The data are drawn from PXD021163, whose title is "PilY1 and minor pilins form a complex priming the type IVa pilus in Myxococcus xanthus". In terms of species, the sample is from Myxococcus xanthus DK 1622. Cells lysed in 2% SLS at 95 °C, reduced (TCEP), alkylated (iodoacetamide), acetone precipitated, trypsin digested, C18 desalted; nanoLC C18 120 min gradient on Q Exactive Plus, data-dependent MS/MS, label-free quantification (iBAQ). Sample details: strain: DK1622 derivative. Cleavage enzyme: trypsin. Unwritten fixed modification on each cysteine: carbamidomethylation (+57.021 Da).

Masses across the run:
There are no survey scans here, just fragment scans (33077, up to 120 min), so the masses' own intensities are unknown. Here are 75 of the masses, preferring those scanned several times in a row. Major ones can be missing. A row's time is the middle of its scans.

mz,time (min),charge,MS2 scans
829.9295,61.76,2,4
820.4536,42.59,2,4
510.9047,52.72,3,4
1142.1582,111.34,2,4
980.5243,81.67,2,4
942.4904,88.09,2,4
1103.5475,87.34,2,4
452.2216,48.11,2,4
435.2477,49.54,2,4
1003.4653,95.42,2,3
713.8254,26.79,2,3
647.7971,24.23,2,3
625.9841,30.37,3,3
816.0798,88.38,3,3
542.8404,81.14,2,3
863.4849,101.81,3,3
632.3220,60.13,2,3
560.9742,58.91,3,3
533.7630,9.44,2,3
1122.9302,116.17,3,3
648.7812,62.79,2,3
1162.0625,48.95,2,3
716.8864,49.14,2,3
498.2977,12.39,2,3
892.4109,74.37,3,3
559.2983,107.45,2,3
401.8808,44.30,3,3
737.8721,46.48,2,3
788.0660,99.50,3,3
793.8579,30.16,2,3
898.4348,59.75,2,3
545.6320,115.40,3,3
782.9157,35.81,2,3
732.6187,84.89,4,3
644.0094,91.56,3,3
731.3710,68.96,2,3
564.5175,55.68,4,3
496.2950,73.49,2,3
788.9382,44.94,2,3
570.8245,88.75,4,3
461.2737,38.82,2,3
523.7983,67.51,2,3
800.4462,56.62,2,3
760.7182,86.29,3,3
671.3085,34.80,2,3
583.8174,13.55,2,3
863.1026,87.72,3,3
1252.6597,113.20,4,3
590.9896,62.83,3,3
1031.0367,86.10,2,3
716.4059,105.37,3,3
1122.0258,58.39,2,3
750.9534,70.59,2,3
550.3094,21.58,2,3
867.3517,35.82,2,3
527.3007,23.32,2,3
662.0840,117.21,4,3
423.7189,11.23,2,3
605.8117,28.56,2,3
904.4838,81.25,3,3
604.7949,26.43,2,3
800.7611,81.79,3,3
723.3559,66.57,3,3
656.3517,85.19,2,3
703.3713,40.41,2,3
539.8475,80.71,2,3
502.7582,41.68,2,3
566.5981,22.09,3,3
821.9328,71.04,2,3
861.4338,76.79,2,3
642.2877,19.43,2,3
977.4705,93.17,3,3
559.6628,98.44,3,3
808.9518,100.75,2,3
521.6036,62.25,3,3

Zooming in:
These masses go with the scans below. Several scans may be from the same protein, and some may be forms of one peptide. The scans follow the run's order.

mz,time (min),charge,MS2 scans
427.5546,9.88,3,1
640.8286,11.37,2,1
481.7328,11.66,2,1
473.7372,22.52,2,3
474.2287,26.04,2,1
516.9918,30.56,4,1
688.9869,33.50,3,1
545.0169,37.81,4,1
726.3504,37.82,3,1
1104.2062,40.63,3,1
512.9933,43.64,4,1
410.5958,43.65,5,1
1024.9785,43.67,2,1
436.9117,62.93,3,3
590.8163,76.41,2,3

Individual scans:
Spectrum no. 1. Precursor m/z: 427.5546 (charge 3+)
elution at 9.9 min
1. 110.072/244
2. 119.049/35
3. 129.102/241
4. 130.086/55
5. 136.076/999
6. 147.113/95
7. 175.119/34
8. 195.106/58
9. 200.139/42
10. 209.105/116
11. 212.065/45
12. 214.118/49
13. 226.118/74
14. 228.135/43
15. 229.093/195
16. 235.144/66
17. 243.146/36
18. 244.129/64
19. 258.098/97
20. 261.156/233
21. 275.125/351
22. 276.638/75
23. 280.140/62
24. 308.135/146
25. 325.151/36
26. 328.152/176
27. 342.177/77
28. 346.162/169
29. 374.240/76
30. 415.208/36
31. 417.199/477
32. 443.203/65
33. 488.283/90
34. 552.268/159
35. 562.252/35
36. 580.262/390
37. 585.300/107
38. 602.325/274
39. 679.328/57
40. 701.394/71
Peptide matches: {"HHAAYVNNLNK": "99%"}
Protein: Superoxide dismutase (sodB, Q1D2Y6)
Interpreted peaks:
1. 110.072/244 [imm. H]
2. 119.049/35 [?]
3. 129.102/241 [y1-H2O]
4. 130.086/55 [y1-NH3]
5. 136.076/999 [imm. Y]
6. 147.113/95 [y1]
7. 175.119/34 [?]
8. 195.106/58 [?]
9. 200.139/42 [internal NL-CO]
10. 209.105/116 [b4²⁺]
11. 212.065/45 [?]
12. 214.118/49 [internal VN]
13. 226.118/74 [?]
14. 228.135/43 [internal NL]
15. 229.093/195 [internal NN]
16. 235.144/66 [?]
17. 243.146/36 [y2-H2O]
18. 244.129/64 [y2-NH3]
19. 258.098/97 [?]
20. 261.156/233 [y2]
21. 275.125/351 [b2]
22. 276.638/75 [?]
23. 280.140/62 [internal HAA]
24. 308.135/146 [?]
25. 325.151/36 [?]
26. 328.152/176 [b3-H2O]
27. 342.177/77 [internal NNL]
28. 346.162/169 [b3]
29. 374.240/76 [y3]
30. 415.208/36 [?]
31. 417.199/477 [b4]
32. 443.203/65 [internal HAAY]
33. 488.283/90 [y4]
34. 552.268/159 [a5]
35. 562.252/35 [b5-H2O]
36. 580.262/390 [b5]
37. 585.300/107 [y5-NH3]
38. 602.325/274 [y5]
39. 679.328/57 [b6]
40. 701.394/71 [y6]

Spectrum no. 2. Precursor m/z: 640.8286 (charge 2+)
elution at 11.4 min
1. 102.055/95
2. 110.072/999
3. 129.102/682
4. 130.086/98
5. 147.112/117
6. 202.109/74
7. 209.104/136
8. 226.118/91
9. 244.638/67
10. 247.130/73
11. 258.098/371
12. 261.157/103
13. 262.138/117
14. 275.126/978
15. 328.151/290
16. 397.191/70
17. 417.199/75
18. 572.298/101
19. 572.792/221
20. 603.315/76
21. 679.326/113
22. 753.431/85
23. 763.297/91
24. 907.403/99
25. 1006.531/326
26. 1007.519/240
The same neutral mass as scan 1, in a different charge state. Recurring here: that scan's b2, b4, b6, y1 and y2.
Peptide matches: {"HHAAYVNNLNK": "99%"}
Protein: Superoxide dismutase (sodB, Q1D2Y6)
Interpreted peaks:
1. 102.055/95 [?]
2. 110.072/999 [imm. H]
3. 129.102/682 [y1-H2O]
4. 130.086/98 [y1-NH3]
5. 147.112/117 [y1]
6. 202.109/74 [?]
7. 209.104/136 [internal HA]
8. 226.118/91 [?]
9. 244.638/67 [?]
10. 247.130/73 [a2]
11. 258.098/371 [?]
12. 261.157/103 [y2]
13. 262.138/117 [?]
14. 275.126/978 [b2]
15. 328.151/290 [b3-H2O]
16. 397.191/70 [b7²⁺]
17. 417.199/75 [b4]
18. 572.298/101 [y10²⁺]
19. 572.792/221 [?]
20. 603.315/76 [?]
21. 679.326/113 [b6]
22. 753.431/85 [?]
23. 763.297/91 [?]
24. 907.403/99 [b8]
25. 1006.531/326 [y9]
26. 1007.519/240 [?]

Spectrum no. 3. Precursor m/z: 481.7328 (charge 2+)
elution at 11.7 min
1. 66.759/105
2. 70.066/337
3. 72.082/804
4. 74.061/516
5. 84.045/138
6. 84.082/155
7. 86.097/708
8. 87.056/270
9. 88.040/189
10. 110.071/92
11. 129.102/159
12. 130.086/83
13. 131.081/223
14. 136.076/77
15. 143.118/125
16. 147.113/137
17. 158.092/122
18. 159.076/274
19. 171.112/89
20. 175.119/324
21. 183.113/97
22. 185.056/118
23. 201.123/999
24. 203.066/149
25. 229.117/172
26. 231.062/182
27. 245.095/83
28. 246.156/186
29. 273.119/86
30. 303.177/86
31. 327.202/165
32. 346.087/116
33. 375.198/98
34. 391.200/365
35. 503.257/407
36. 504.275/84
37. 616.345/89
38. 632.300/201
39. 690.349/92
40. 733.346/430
Peptide matches: {"TGNADLPM(ox)K": "99%"}
Protein: Superoxide dismutase (sodB, Q1D2Y6)
Interpreted peaks:
1. 66.759/105 [?]
2. 70.066/337 [imm. P]
3. 72.082/804 [?]
4. 74.061/516 [a1]
5. 84.045/138 [?]
6. 84.082/155 [imm. K-NH3]
7. 86.097/708 [imm. L/I]
8. 87.056/270 [imm. N]
9. 88.040/189 [imm. D]
10. 110.071/92 [?]
11. 129.102/159 [y1-H2O]
12. 130.086/83 [y1-NH3]
13. 131.081/223 [a2]
14. 136.076/77 [?]
15. 143.118/125 [?]
16. 147.113/137 [y1]
17. 158.092/122 [?]
18. 159.076/274 [b2]
19. 171.112/89 [?]
20. 175.119/324 [?]
21. 183.113/97 [?]
22. 185.056/118 [?]
23. 201.123/999 [?]
24. 203.066/149 [?]
25. 229.117/172 [?]
26. 231.062/182 [?]
27. 245.095/83 [?]
28. 246.156/186 [?]
29. 273.119/86 [b3]
30. 303.177/86 [?]
31. 327.202/165 [y3-CH4SO]
32. 346.087/116 [?]
33. 375.198/98 [?]
34. 391.200/365 [y3]
35. 503.257/407 [?]
36. 504.275/84 [?]
37. 616.345/89 [?]
38. 632.300/201 [?]
39. 690.349/92 [y6]
40. 733.346/430 [?]

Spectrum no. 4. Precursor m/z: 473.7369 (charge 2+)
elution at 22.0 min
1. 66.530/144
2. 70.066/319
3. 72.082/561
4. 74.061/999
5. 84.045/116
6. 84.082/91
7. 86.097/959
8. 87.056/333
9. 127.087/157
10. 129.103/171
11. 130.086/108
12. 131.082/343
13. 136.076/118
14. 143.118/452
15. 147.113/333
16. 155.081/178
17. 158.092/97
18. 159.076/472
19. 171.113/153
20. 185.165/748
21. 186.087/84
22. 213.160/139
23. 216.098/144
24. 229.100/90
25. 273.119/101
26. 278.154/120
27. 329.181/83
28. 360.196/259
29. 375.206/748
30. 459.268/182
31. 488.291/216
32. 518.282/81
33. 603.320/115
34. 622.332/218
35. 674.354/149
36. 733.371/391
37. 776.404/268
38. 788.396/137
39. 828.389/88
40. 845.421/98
Relative to scan 3, this peptide measures about 15.99 Da lighter. Recurring here: scan 3's b2, b3 and y1. Shifted by that mass: that scan's y3 to 375.21, y6 to 674.35.
Peptide matches: {"TGNADLPMK": "99%"}
Protein: Superoxide dismutase (sodB, Q1D2Y6)
Interpreted peaks:
1. 66.530/144 [?]
2. 70.066/319 [imm. P]
3. 72.082/561 [?]
4. 74.061/999 [a1]
5. 84.045/116 [?]
6. 84.082/91 [imm. K-NH3]
7. 86.097/959 [imm. L/I]
8. 87.056/333 [imm. N]
9. 127.087/157 [?]
10. 129.103/171 [y1-H2O]
11. 130.086/108 [y1-NH3]
12. 131.082/343 [a2]
13. 136.076/118 [?]
14. 143.118/452 [?]
15. 147.113/333 [y1]
16. 155.081/178 [?]
17. 158.092/97 [internal NA-CO]
18. 159.076/472 [b2]
19. 171.113/153 [?]
20. 185.165/748 [?]
21. 186.087/84 [internal NA]
22. 213.160/139 [?]
23. 216.098/144 [?]
24. 229.100/90 [internal PM]
25. 273.119/101 [b3]
26. 278.154/120 [y2]
27. 329.181/83 [?]
28. 360.196/259 [?]
29. 375.206/748 [y3]
30. 459.268/182 [?]
31. 488.291/216 [y4]
32. 518.282/81 [?]
33. 603.320/115 [y5]
34. 622.332/218 [?]
35. 674.354/149 [y6]
36. 733.371/391 [?]
37. 776.404/268 [?]
38. 788.396/137 [y7]
39. 828.389/88 [y8-NH3]
40. 845.421/98 [y8]

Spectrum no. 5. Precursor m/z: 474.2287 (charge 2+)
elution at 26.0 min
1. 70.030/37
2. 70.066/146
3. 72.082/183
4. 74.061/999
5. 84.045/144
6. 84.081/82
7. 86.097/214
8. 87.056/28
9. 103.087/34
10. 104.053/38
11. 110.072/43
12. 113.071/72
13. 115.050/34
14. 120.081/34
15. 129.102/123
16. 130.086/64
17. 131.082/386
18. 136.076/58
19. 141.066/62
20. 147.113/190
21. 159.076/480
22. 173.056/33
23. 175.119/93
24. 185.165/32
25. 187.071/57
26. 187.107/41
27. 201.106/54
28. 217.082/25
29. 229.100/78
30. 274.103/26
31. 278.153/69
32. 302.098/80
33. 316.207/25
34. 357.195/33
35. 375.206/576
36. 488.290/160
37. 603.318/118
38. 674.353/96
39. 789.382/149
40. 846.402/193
Against scan 4, this peptide measures about 0.98 Da heavier. Shared peaks include scan 4's b2, y1, y2, y3, y4, y5 and y6. Moved by the same mass: scan 4's b3 to 274.10, y7 to 789.38, y8 to 846.40.
Peptide matches: {"TGN(deam)ADLPMK": "99%"}
Protein: Superoxide dismutase (sodB, Q1D2Y6)
Interpreted peaks:
1. 70.030/37 [?]
2. 70.066/146 [imm. P]
3. 72.082/183 [?]
4. 74.061/999 [a1]
5. 84.045/144 [?]
6. 84.081/82 [imm. K-NH3]
7. 86.097/214 [imm. L/I]
8. 87.056/28 [?]
9. 103.087/34 [?]
10. 104.053/38 [imm. M]
11. 110.072/43 [?]
12. 113.071/72 [?]
13. 115.050/34 [?]
14. 120.081/34 [?]
15. 129.102/123 [y1-H2O]
16. 130.086/64 [y1-NH3]
17. 131.082/386 [a2]
18. 136.076/58 [?]
19. 141.066/62 [b2-H2O]
20. 147.113/190 [y1]
21. 159.076/480 [b2]
22. 173.056/33 [internal GN(deam)]
23. 175.119/93 [?]
24. 185.165/32 [?]
25. 187.071/57 [internal N(deam)A]
26. 187.107/41 [?]
27. 201.106/54 [internal PM-CO]
28. 217.082/25 [?]
29. 229.100/78 [internal PM]
30. 274.103/26 [b3]
31. 278.153/69 [y2]
32. 302.098/80 [internal N(deam)AD]
33. 316.207/25 [?]
34. 357.195/33 [y3-H2O]
35. 375.206/576 [y3]
36. 488.290/160 [y4]
37. 603.318/118 [y5]
38. 674.353/96 [y6]
39. 789.382/149 [y7]
40. 846.402/193 [y8]

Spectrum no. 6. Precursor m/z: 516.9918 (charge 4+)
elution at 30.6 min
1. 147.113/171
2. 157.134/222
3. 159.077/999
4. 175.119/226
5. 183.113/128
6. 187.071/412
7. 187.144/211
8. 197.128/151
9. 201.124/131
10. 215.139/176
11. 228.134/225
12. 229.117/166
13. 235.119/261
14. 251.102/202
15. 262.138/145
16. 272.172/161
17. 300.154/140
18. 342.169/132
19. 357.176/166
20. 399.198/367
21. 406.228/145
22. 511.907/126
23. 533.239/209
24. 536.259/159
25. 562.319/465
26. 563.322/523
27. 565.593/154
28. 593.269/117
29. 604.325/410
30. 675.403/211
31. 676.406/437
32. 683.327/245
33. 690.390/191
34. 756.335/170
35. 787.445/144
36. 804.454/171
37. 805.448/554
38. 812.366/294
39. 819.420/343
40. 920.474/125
Peptide matches: {"DALAPHM(ox)SAETLEFHHDK": "99%"}
Protein: Superoxide dismutase (sodB, Q1D2Y6)
Interpreted peaks:
1. 147.113/171 [y1]
2. 157.134/222 [?]
3. 159.077/999 [a2]
4. 175.119/226 [?]
5. 183.113/128 [?]
6. 187.071/412 [b2]
7. 187.144/211 [?]
8. 197.128/151 [?]
9. 201.124/131 [?]
10. 215.139/176 [?]
11. 228.134/225 [?]
12. 229.117/166 [?]
13. 235.119/261 [?]
14. 251.102/202 [?]
15. 262.138/145 [y2]
16. 272.172/161 [?]
17. 300.154/140 [b3]
18. 342.169/132 [y5²⁺]
19. 357.176/166 [?]
20. 399.198/367 [y3]
21. 406.228/145 [?]
22. 511.907/126 [?]
23. 533.239/209 [y13³⁺]
24. 536.259/159 [y4]
25. 562.319/465 [?]
26. 563.322/523 [?]
27. 565.593/154 [y14³⁺]
28. 593.269/117 [?]
29. 604.325/410 [?]
30. 675.403/211 [?]
31. 676.406/437 [?]
32. 683.327/245 [y5]
33. 690.390/191 [?]
34. 756.335/170 [b14-H2O²⁺]
35. 787.445/144 [?]
36. 804.454/171 [?]
37. 805.448/554 [?]
38. 812.366/294 [y6]
39. 819.420/343 [?]
40. 920.474/125 [?]

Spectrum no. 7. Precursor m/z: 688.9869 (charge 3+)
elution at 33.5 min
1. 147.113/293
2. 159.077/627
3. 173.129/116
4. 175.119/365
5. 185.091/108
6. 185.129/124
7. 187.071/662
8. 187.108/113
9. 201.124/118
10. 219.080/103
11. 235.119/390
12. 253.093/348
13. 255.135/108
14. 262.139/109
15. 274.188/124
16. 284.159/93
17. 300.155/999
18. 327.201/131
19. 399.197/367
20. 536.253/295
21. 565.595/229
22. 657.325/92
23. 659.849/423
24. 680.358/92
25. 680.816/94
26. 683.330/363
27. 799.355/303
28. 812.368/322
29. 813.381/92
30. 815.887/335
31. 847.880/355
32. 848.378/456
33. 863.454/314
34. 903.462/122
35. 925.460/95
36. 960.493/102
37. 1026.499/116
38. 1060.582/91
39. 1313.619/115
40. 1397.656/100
The same neutral mass as scan 6, at another charge, but 3 min later. The peaks in common include scan 6's b2, b3, y1, y2, y3, y4, y5 and y6.
Peptide matches: {"DALAPHM(ox)SAETLEFHHDK": "99%"}
Protein: Superoxide dismutase (sodB, Q1D2Y6)
Interpreted peaks:
1. 147.113/293 [y1]
2. 159.077/627 [a2]
3. 173.129/116 [?]
4. 175.119/365 [?]
5. 185.091/108 [?]
6. 185.129/124 [internal AL]
7. 187.071/662 [b2]
8. 187.108/113 [?]
9. 201.124/118 [?]
10. 219.080/103 [?]
11. 235.119/390 [internal PH]
12. 253.093/348 [internal HD]
13. 255.135/108 [?]
14. 262.139/109 [y2]
15. 274.188/124 [?]
16. 284.159/93 [?]
17. 300.155/999 [b3]
18. 327.201/131 [?]
19. 399.197/367 [y3]
20. 536.253/295 [y4]
21. 565.595/229 [?]
22. 657.325/92 [?]
23. 659.849/423 [?]
24. 680.358/92 [?]
25. 680.816/94 [?]
26. 683.330/363 [y5]
27. 799.355/303 [y13²⁺]
28. 812.368/322 [y6]
29. 813.381/92 [?]
30. 815.887/335 [y14-CH4SO²⁺]
31. 847.880/355 [y14²⁺]
32. 848.378/456 [y14²⁺ M+1]
33. 863.454/314 [?]
34. 903.462/122 [?]
35. 925.460/95 [y7]
36. 960.493/102 [?]
37. 1026.499/116 [y8]
38. 1060.582/91 [?]
39. 1313.619/115 [y11]
40. 1397.656/100 [?]

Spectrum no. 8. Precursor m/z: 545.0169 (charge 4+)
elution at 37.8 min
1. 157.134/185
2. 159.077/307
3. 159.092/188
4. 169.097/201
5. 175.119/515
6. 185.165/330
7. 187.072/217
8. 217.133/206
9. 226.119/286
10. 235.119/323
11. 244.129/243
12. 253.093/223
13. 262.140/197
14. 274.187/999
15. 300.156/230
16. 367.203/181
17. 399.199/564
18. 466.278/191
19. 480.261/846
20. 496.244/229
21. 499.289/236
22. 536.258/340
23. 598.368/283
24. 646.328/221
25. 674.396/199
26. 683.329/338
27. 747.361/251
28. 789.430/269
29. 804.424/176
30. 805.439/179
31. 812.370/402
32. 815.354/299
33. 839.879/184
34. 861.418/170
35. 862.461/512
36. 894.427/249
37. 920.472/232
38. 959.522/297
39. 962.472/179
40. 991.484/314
Relative to scan 7, the neutral mass is about 112.10 Da heavier. Recurring here: that scan's y2, y3, y4, y5 and y6.
Peptide matches: {"KDALAPHMSAETLEFHHDK": "90%"}
Protein: Superoxide dismutase (sodB, Q1D2Y6)
Interpreted peaks:
1. 157.134/185 [?]
2. 159.077/307 [?]
3. 159.092/188 [?]
4. 169.097/201 [?]
5. 175.119/515 [?]
6. 185.165/330 [?]
7. 187.072/217 [?]
8. 217.133/206 [?]
9. 226.119/286 [b2-H2O]
10. 235.119/323 [?]
11. 244.129/243 [b2]
12. 253.093/223 [?]
13. 262.140/197 [y2]
14. 274.187/999 [?]
15. 300.156/230 [internal DAL]
16. 367.203/181 [b7²⁺]
17. 399.199/564 [y3]
18. 466.278/191 [?]
19. 480.261/846 [?]
20. 496.244/229 [?]
21. 499.289/236 [b5]
22. 536.258/340 [y4]
23. 598.368/283 [?]
24. 646.328/221 [?]
25. 674.396/199 [?]
26. 683.329/338 [y5]
27. 747.361/251 [?]
28. 789.430/269 [?]
29. 804.424/176 [?]
30. 805.439/179 [?]
31. 812.370/402 [y6]
32. 815.354/299 [?]
33. 839.879/184 [y14²⁺]
34. 861.418/170 [?]
35. 862.461/512 [?]
36. 894.427/249 [?]
37. 920.472/232 [?]
38. 959.522/297 [?]
39. 962.472/179 [?]
40. 991.484/314 [?]

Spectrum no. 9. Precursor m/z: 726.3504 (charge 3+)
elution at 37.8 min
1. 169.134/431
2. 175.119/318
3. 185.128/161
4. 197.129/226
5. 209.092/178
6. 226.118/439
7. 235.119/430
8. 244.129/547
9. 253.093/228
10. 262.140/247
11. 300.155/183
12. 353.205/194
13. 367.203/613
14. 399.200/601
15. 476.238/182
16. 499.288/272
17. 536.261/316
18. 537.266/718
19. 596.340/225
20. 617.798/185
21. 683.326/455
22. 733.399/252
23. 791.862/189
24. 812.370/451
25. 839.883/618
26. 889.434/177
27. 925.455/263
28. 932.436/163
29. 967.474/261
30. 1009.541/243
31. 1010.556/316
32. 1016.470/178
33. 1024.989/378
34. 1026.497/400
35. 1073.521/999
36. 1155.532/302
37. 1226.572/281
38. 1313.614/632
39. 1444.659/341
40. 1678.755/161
The same neutral mass as scan 8, at another charge and at about the same time. Shared peaks include that scan's b5, b7²⁺, y2, y3, y4, y5, y6 and y14²⁺.
Peptide matches: {"KDALAPHMSAETLEFHHDK": "99%"}
Protein: Superoxide dismutase (sodB, Q1D2Y6)
Interpreted peaks:
1. 169.134/431 [?]
2. 175.119/318 [?]
3. 185.128/161 [internal AL]
4. 197.129/226 [?]
5. 209.092/178 [?]
6. 226.118/439 [b2-H2O]
7. 235.119/430 [internal PH]
8. 244.129/547 [b2]
9. 253.093/228 [internal HD]
10. 262.140/247 [y2]
11. 300.155/183 [internal DAL]
12. 353.205/194 [?]
13. 367.203/613 [b7²⁺]
14. 399.200/601 [y3]
15. 476.238/182 [b9²⁺]
16. 499.288/272 [b5]
17. 536.261/316 [y4]
18. 537.266/718 [?]
19. 596.340/225 [b6]
20. 617.798/185 [b12-H2O²⁺]
21. 683.326/455 [y5]
22. 733.399/252 [b7]
23. 791.862/189 [?]
24. 812.370/451 [y6]
25. 839.883/618 [y14²⁺]
26. 889.434/177 [?]
27. 925.455/263 [y7]
28. 932.436/163 [?]
29. 967.474/261 [y17²⁺]
30. 1009.541/243 [?]
31. 1010.556/316 [?]
32. 1016.470/178 [y18-NH3²⁺]
33. 1024.989/378 [y18²⁺]
34. 1026.497/400 [y8]
35. 1073.521/999 [?]
36. 1155.532/302 [y9]
37. 1226.572/281 [y10]
38. 1313.614/632 [y11]
39. 1444.659/341 [y12]
40. 1678.755/161 [y14]

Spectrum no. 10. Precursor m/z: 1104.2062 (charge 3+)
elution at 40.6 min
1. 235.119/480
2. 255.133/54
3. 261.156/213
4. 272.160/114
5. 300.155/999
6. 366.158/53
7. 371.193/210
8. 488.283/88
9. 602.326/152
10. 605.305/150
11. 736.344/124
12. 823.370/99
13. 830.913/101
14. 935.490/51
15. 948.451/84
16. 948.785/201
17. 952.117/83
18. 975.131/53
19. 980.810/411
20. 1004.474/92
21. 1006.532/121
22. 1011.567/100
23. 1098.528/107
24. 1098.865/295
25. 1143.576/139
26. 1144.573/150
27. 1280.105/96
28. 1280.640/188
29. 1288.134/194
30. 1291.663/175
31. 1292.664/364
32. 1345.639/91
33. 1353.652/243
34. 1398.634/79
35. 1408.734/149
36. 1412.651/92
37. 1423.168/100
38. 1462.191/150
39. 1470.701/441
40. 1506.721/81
Relative to scan 1, this peptide measures about 2029.95 Da heavier. Shared peaks include that scan's y2, y4 and y5.
Peptide matches: {"DALAPHMSAETLEFHHDKHHAAYVNNLNK": "90%"}
Protein: Superoxide dismutase (sodB, Q1D2Y6)
Interpreted peaks:
1. 235.119/480 [internal PH]
2. 255.133/54 [?]
3. 261.156/213 [y2]
4. 272.160/114 [a3]
5. 300.155/999 [b3]
6. 366.158/53 [internal PHM]
7. 371.193/210 [b4]
8. 488.283/88 [y4]
9. 602.326/152 [y5]
10. 605.305/150 [b6]
11. 736.344/124 [b7]
12. 823.370/99 [b8]
13. 830.913/101 [y14²⁺]
14. 935.490/51 [y8]
15. 948.451/84 [?]
16. 948.785/201 [?]
17. 952.117/83 [?]
18. 975.131/53 [?]
19. 980.810/411 [?]
20. 1004.474/92 [?]
21. 1006.532/121 [y9]
22. 1011.567/100 [?]
23. 1098.528/107 [p-NH3³⁺]
24. 1098.865/295 [p-NH3³⁺ M+1]
25. 1143.576/139 [y10]
26. 1144.573/150 [y19²⁺]
27. 1280.105/96 [?]
28. 1280.640/188 [y11]
29. 1288.134/194 [y22²⁺]
30. 1291.663/175 [?]
31. 1292.664/364 [?]
32. 1345.639/91 [?]
33. 1353.652/243 [y23²⁺]
34. 1398.634/79 [?]
35. 1408.734/149 [y12]
36. 1412.651/92 [?]
37. 1423.168/100 [?]
38. 1462.191/150 [y25-NH3²⁺]
39. 1470.701/441 [y25²⁺]
40. 1506.721/81 [y13-NH3]

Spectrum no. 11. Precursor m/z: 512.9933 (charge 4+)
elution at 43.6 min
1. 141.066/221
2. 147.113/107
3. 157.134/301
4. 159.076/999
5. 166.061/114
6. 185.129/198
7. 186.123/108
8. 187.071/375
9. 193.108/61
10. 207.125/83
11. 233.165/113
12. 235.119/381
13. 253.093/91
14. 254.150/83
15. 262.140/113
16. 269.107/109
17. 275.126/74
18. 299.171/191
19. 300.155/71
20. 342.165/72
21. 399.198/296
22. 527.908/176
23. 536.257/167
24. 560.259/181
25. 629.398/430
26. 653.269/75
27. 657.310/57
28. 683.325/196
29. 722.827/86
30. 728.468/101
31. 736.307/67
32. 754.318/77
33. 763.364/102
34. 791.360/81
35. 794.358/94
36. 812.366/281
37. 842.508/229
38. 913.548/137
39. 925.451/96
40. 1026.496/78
Against scan 6, the neutral mass is about 15.99 Da lighter. The peaks in common include that scan's b3, y1, y2, y3, y4, y5, y5²⁺ and y6. Shifted by that mass, divided by the ion's charge: scan 6's y13³⁺ to 527.91, y14³⁺ to 560.26.
Peptide matches: {"DALAPHMSAETLEFHHDK": "99%"}
Protein: Superoxide dismutase (sodB, Q1D2Y6)
Interpreted peaks:
1. 141.066/221 [?]
2. 147.113/107 [y1]
3. 157.134/301 [?]
4. 159.076/999 [a2]
5. 166.061/114 [?]
6. 185.129/198 [?]
7. 186.123/108 [?]
8. 187.071/375 [b2]
9. 193.108/61 [?]
10. 207.125/83 [internal PH-CO]
11. 233.165/113 [?]
12. 235.119/381 [internal PH]
13. 253.093/91 [internal HD]
14. 254.150/83 [?]
15. 262.140/113 [y2]
16. 269.107/109 [internal HM]
17. 275.126/74 [internal HH]
18. 299.171/191 [?]
19. 300.155/71 [b3]
20. 342.165/72 [y5²⁺]
21. 399.198/296 [y3]
22. 527.908/176 [y13³⁺]
23. 536.257/167 [y4]
24. 560.259/181 [y14³⁺]
25. 629.398/430 [?]
26. 653.269/75 [internal PHMSAE]
27. 657.310/57 [y11²⁺]
28. 683.325/196 [y5]
29. 722.827/86 [y12²⁺]
30. 728.468/101 [?]
31. 736.307/67 [?]
32. 754.318/77 [?]
33. 763.364/102 [?]
34. 791.360/81 [y13²⁺]
35. 794.358/94 [y6-H2O]
36. 812.366/281 [y6]
37. 842.508/229 [?]
38. 913.548/137 [?]
39. 925.451/96 [y7]
40. 1026.496/78 [y8]
Apparently also in the isolation window: IANVGLAAAVK [z=2] - b2 185.13, b3 299.17, y7 629.40, y8 728.47, y9 842.51, y10 913.55

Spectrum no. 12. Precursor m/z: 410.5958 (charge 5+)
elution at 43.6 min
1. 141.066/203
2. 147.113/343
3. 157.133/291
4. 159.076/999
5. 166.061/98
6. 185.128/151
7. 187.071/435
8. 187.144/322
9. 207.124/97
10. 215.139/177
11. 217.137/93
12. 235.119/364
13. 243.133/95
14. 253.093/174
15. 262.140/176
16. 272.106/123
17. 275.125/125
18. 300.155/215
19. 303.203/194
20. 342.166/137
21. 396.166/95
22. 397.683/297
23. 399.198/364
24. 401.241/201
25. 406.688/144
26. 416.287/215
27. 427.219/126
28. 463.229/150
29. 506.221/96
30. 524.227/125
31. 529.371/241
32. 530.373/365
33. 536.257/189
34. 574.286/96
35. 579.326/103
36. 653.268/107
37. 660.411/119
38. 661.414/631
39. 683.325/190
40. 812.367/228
The same neutral mass as scan 11, at another charge and at about the same time. Shared peaks include scan 11's b3, y1, y2, y3, y4, y5, y5²⁺ and y6.
Peptide matches: {"DALAPHMSAETLEFHHDK": "99%"}
Protein: Superoxide dismutase (sodB, Q1D2Y6)
Interpreted peaks:
1. 141.066/203 [?]
2. 147.113/343 [y1]
3. 157.133/291 [internal AL-CO]
4. 159.076/999 [a2]
5. 166.061/98 [?]
6. 185.128/151 [internal AL]
7. 187.071/435 [b2]
8. 187.144/322 [internal TL-CO]
9. 207.124/97 [internal PH-CO]
10. 215.139/177 [internal TL]
11. 217.137/93 [?]
12. 235.119/364 [internal PH]
13. 243.133/95 [internal LE]
14. 253.093/174 [internal HD]
15. 262.140/176 [y2]
16. 272.106/123 [?]
17. 275.125/125 [internal HH]
18. 300.155/215 [b3]
19. 303.203/194 [?]
20. 342.166/137 [y5²⁺]
21. 396.166/95 [?]
22. 397.683/297 [y6-H2O²⁺]
23. 399.198/364 [y3]
24. 401.241/201 [?]
25. 406.688/144 [y6²⁺]
26. 416.287/215 [?]
27. 427.219/126 [?]
28. 463.229/150 [y7²⁺]
29. 506.221/96 [?]
30. 524.227/125 [internal PHMSA]
31. 529.371/241 [?]
32. 530.373/365 [?]
33. 536.257/189 [y4]
34. 574.286/96 [?]
35. 579.326/103 [?]
36. 653.268/107 [internal PHMSAE]
37. 660.411/119 [?]
38. 661.414/631 [?]
39. 683.325/190 [y5]
40. 812.367/228 [y6]
Apparently also in the isolation window: GTMLLGVK [z=2] - y3 303.20, y4 416.29, y5 529.37, y6 660.41

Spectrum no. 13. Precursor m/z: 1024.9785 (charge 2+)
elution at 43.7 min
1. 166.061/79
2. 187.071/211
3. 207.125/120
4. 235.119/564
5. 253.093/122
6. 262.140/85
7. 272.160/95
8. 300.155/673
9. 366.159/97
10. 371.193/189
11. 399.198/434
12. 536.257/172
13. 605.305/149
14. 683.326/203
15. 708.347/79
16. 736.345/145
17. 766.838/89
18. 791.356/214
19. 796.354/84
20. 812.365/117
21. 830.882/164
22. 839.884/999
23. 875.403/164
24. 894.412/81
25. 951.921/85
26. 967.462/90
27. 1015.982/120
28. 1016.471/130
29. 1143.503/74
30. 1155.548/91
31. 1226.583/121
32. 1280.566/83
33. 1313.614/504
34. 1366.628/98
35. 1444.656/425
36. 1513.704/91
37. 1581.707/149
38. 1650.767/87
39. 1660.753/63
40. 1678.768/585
Same neutral mass as scan 12, in a different charge state and at about the same time. Recurring here: that scan's b2, b3, y2, y3, y4, y5 and y6.
Peptide matches: {"DALAPHMSAETLEFHHDK": "99%"}
Protein: Superoxide dismutase (sodB, Q1D2Y6)
Interpreted peaks:
1. 166.061/79 [?]
2. 187.071/211 [b2]
3. 207.125/120 [internal PH-CO]
4. 235.119/564 [internal PH]
5. 253.093/122 [internal HD]
6. 262.140/85 [y2]
7. 272.160/95 [a3]
8. 300.155/673 [b3]
9. 366.159/97 [internal PHM]
10. 371.193/189 [b4]
11. 399.198/434 [y3]
12. 536.257/172 [y4]
13. 605.305/149 [b6]
14. 683.326/203 [y5]
15. 708.347/79 [a7]
16. 736.345/145 [b7]
17. 766.838/89 [?]
18. 791.356/214 [y13²⁺]
19. 796.354/84 [?]
20. 812.365/117 [y6]
21. 830.882/164 [y14-H2O²⁺]
22. 839.884/999 [y14²⁺]
23. 875.403/164 [y15²⁺]
24. 894.412/81 [b9]
25. 951.921/85 [b17²⁺]
26. 967.462/90 [y17²⁺]
27. 1015.982/120 [p-H2O²⁺]
28. 1016.471/130 [p-NH3²⁺]
29. 1143.503/74 [?]
30. 1155.548/91 [y9]
31. 1226.583/121 [y10]
32. 1280.566/83 [?]
33. 1313.614/504 [y11]
34. 1366.628/98 [b13]
35. 1444.656/425 [y12]
36. 1513.704/91 [b14]
37. 1581.707/149 [y13]
38. 1650.767/87 [b15]
39. 1660.753/63 [y14-H2O]
40. 1678.768/585 [y14]

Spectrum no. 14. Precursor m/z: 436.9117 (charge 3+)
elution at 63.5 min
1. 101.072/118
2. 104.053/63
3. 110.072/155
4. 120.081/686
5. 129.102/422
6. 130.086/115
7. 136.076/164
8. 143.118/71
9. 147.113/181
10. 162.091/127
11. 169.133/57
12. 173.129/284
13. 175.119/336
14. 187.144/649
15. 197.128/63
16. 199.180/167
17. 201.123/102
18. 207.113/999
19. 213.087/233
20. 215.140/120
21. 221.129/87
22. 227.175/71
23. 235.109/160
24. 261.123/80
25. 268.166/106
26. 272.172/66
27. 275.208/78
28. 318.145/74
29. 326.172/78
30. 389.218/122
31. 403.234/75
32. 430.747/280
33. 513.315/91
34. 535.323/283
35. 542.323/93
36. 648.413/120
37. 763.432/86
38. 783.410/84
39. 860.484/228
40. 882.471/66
Peptide matches: {"SFTLPDLPYKK": "99%"}
Protein: Superoxide dismutase (sodB, Q1D2Y6)
Interpreted peaks:
1. 101.072/118 [?]
2. 104.053/63 [?]
3. 110.072/155 [?]
4. 120.081/686 [imm. F]
5. 129.102/422 [y1-H2O]
6. 130.086/115 [y1-NH3]
7. 136.076/164 [imm. Y]
8. 143.118/71 [?]
9. 147.113/181 [y1]
10. 162.091/127 [?]
11. 169.133/57 [?]
12. 173.129/284 [?]
13. 175.119/336 [?]
14. 187.144/649 [internal TL-CO]
15. 197.128/63 [internal TL-H2O]
16. 199.180/167 [?]
17. 201.123/102 [?]
18. 207.113/999 [a2]
19. 213.087/233 [internal PD]
20. 215.140/120 [internal TL]
21. 221.129/87 [?]
22. 227.175/71 [?]
23. 235.109/160 [b2]
24. 261.123/80 [internal PY]
25. 268.166/106 [y4²⁺]
26. 272.172/66 [?]
27. 275.208/78 [y2]
28. 318.145/74 [b3-H2O]
29. 326.172/78 [internal LPD]
30. 389.218/122 [internal PYK]
31. 403.234/75 [?]
32. 430.747/280 [y7²⁺]
33. 513.315/91 [?]
34. 535.323/283 [y4]
35. 542.323/93 [?]
36. 648.413/120 [y5]
37. 763.432/86 [y6]
38. 783.410/84 [?]
39. 860.484/228 [y7]
40. 882.471/66 [?]

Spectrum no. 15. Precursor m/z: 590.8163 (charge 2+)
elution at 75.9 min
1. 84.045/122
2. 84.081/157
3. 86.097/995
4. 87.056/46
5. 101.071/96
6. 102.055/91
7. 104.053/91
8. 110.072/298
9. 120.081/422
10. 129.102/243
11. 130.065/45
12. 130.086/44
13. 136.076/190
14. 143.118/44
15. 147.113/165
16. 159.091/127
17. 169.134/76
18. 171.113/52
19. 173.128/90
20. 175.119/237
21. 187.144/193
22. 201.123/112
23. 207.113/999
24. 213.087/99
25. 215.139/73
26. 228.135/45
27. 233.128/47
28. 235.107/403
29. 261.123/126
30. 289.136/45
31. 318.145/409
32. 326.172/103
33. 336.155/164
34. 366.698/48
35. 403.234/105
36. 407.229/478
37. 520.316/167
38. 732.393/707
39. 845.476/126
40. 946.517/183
Relative to scan 14, this peptide measures about 128.10 Da lighter. Shared peaks include that scan's b2 and y1. Shifted by that mass, divided by the ion's charge: that scan's y4 to 407.23 (y3 here), y5 to 520.32 (y4 here), y7 to 732.39 (y6 here), y7²⁺ to 366.70 (y6²⁺ here).
Peptide matches: {"SFTLPDLPYK": "99%"}
Protein: Superoxide dismutase (sodB, Q1D2Y6)
Interpreted peaks:
1. 84.045/122 [?]
2. 84.081/157 [imm. K-NH3]
3. 86.097/995 [imm. L/I]
4. 87.056/46 [?]
5. 101.071/96 [?]
6. 102.055/91 [?]
7. 104.053/91 [?]
8. 110.072/298 [?]
9. 120.081/422 [imm. F]
10. 129.102/243 [y1-H2O]
11. 130.065/45 [?]
12. 130.086/44 [y1-NH3]
13. 136.076/190 [imm. Y]
14. 143.118/44 [?]
15. 147.113/165 [y1]
16. 159.091/127 [?]
17. 169.134/76 [?]
18. 171.113/52 [?]
19. 173.128/90 [?]
20. 175.119/237 [?]
21. 187.144/193 [internal TL-CO]
22. 201.123/112 [?]
23. 207.113/999 [a2]
24. 213.087/99 [internal PD]
25. 215.139/73 [internal TL]
26. 228.135/45 [?]
27. 233.128/47 [internal PY-CO]
28. 235.107/403 [b2]
29. 261.123/126 [internal PY]
30. 289.136/45 [?]
31. 318.145/409 [b3-H2O]
32. 326.172/103 [internal LPD]
33. 336.155/164 [b3]
34. 366.698/48 [y6²⁺]
35. 403.234/105 [?]
36. 407.229/478 [y3]
37. 520.316/167 [y4]
38. 732.393/707 [y6]
39. 845.476/126 [y7]
40. 946.517/183 [y8]

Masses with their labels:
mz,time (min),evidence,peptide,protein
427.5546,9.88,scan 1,HHAAYVNNLNK,sodB
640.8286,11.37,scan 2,HHAAYVNNLNK,sodB
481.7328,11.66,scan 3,TGNADLPM(ox)K,sodB
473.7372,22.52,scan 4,TGNADLPMK,sodB
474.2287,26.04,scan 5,TGN(deam)ADLPMK,sodB
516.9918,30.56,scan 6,DALAPHM(ox)SAETLEFHHDK,sodB
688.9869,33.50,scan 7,DALAPHM(ox)SAETLEFHHDK,sodB
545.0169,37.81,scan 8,KDALAPHMSAETLEFHHDK,sodB
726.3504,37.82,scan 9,KDALAPHMSAETLEFHHDK,sodB
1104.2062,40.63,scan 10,DALAPHMSAETLEFHHDKHHAAYVNNLNK,sodB
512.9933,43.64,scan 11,DALAPHMSAETLEFHHDK,sodB
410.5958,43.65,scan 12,DALAPHMSAETLEFHHDK,sodB
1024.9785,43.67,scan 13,DALAPHMSAETLEFHHDK,sodB
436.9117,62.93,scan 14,SFTLPDLPYKK,sodB
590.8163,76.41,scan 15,SFTLPDLPYK,sodB

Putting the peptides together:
- Scans 1, 2, 3, 4, 5, 6, 7, 8, 9, 10, 11, 12, 13, 14 and 15: 7 peptides of Superoxide dismutase (sodB, Q1D2Y6). These scans cover residues 2-41 and 138-146 of its 193 residues.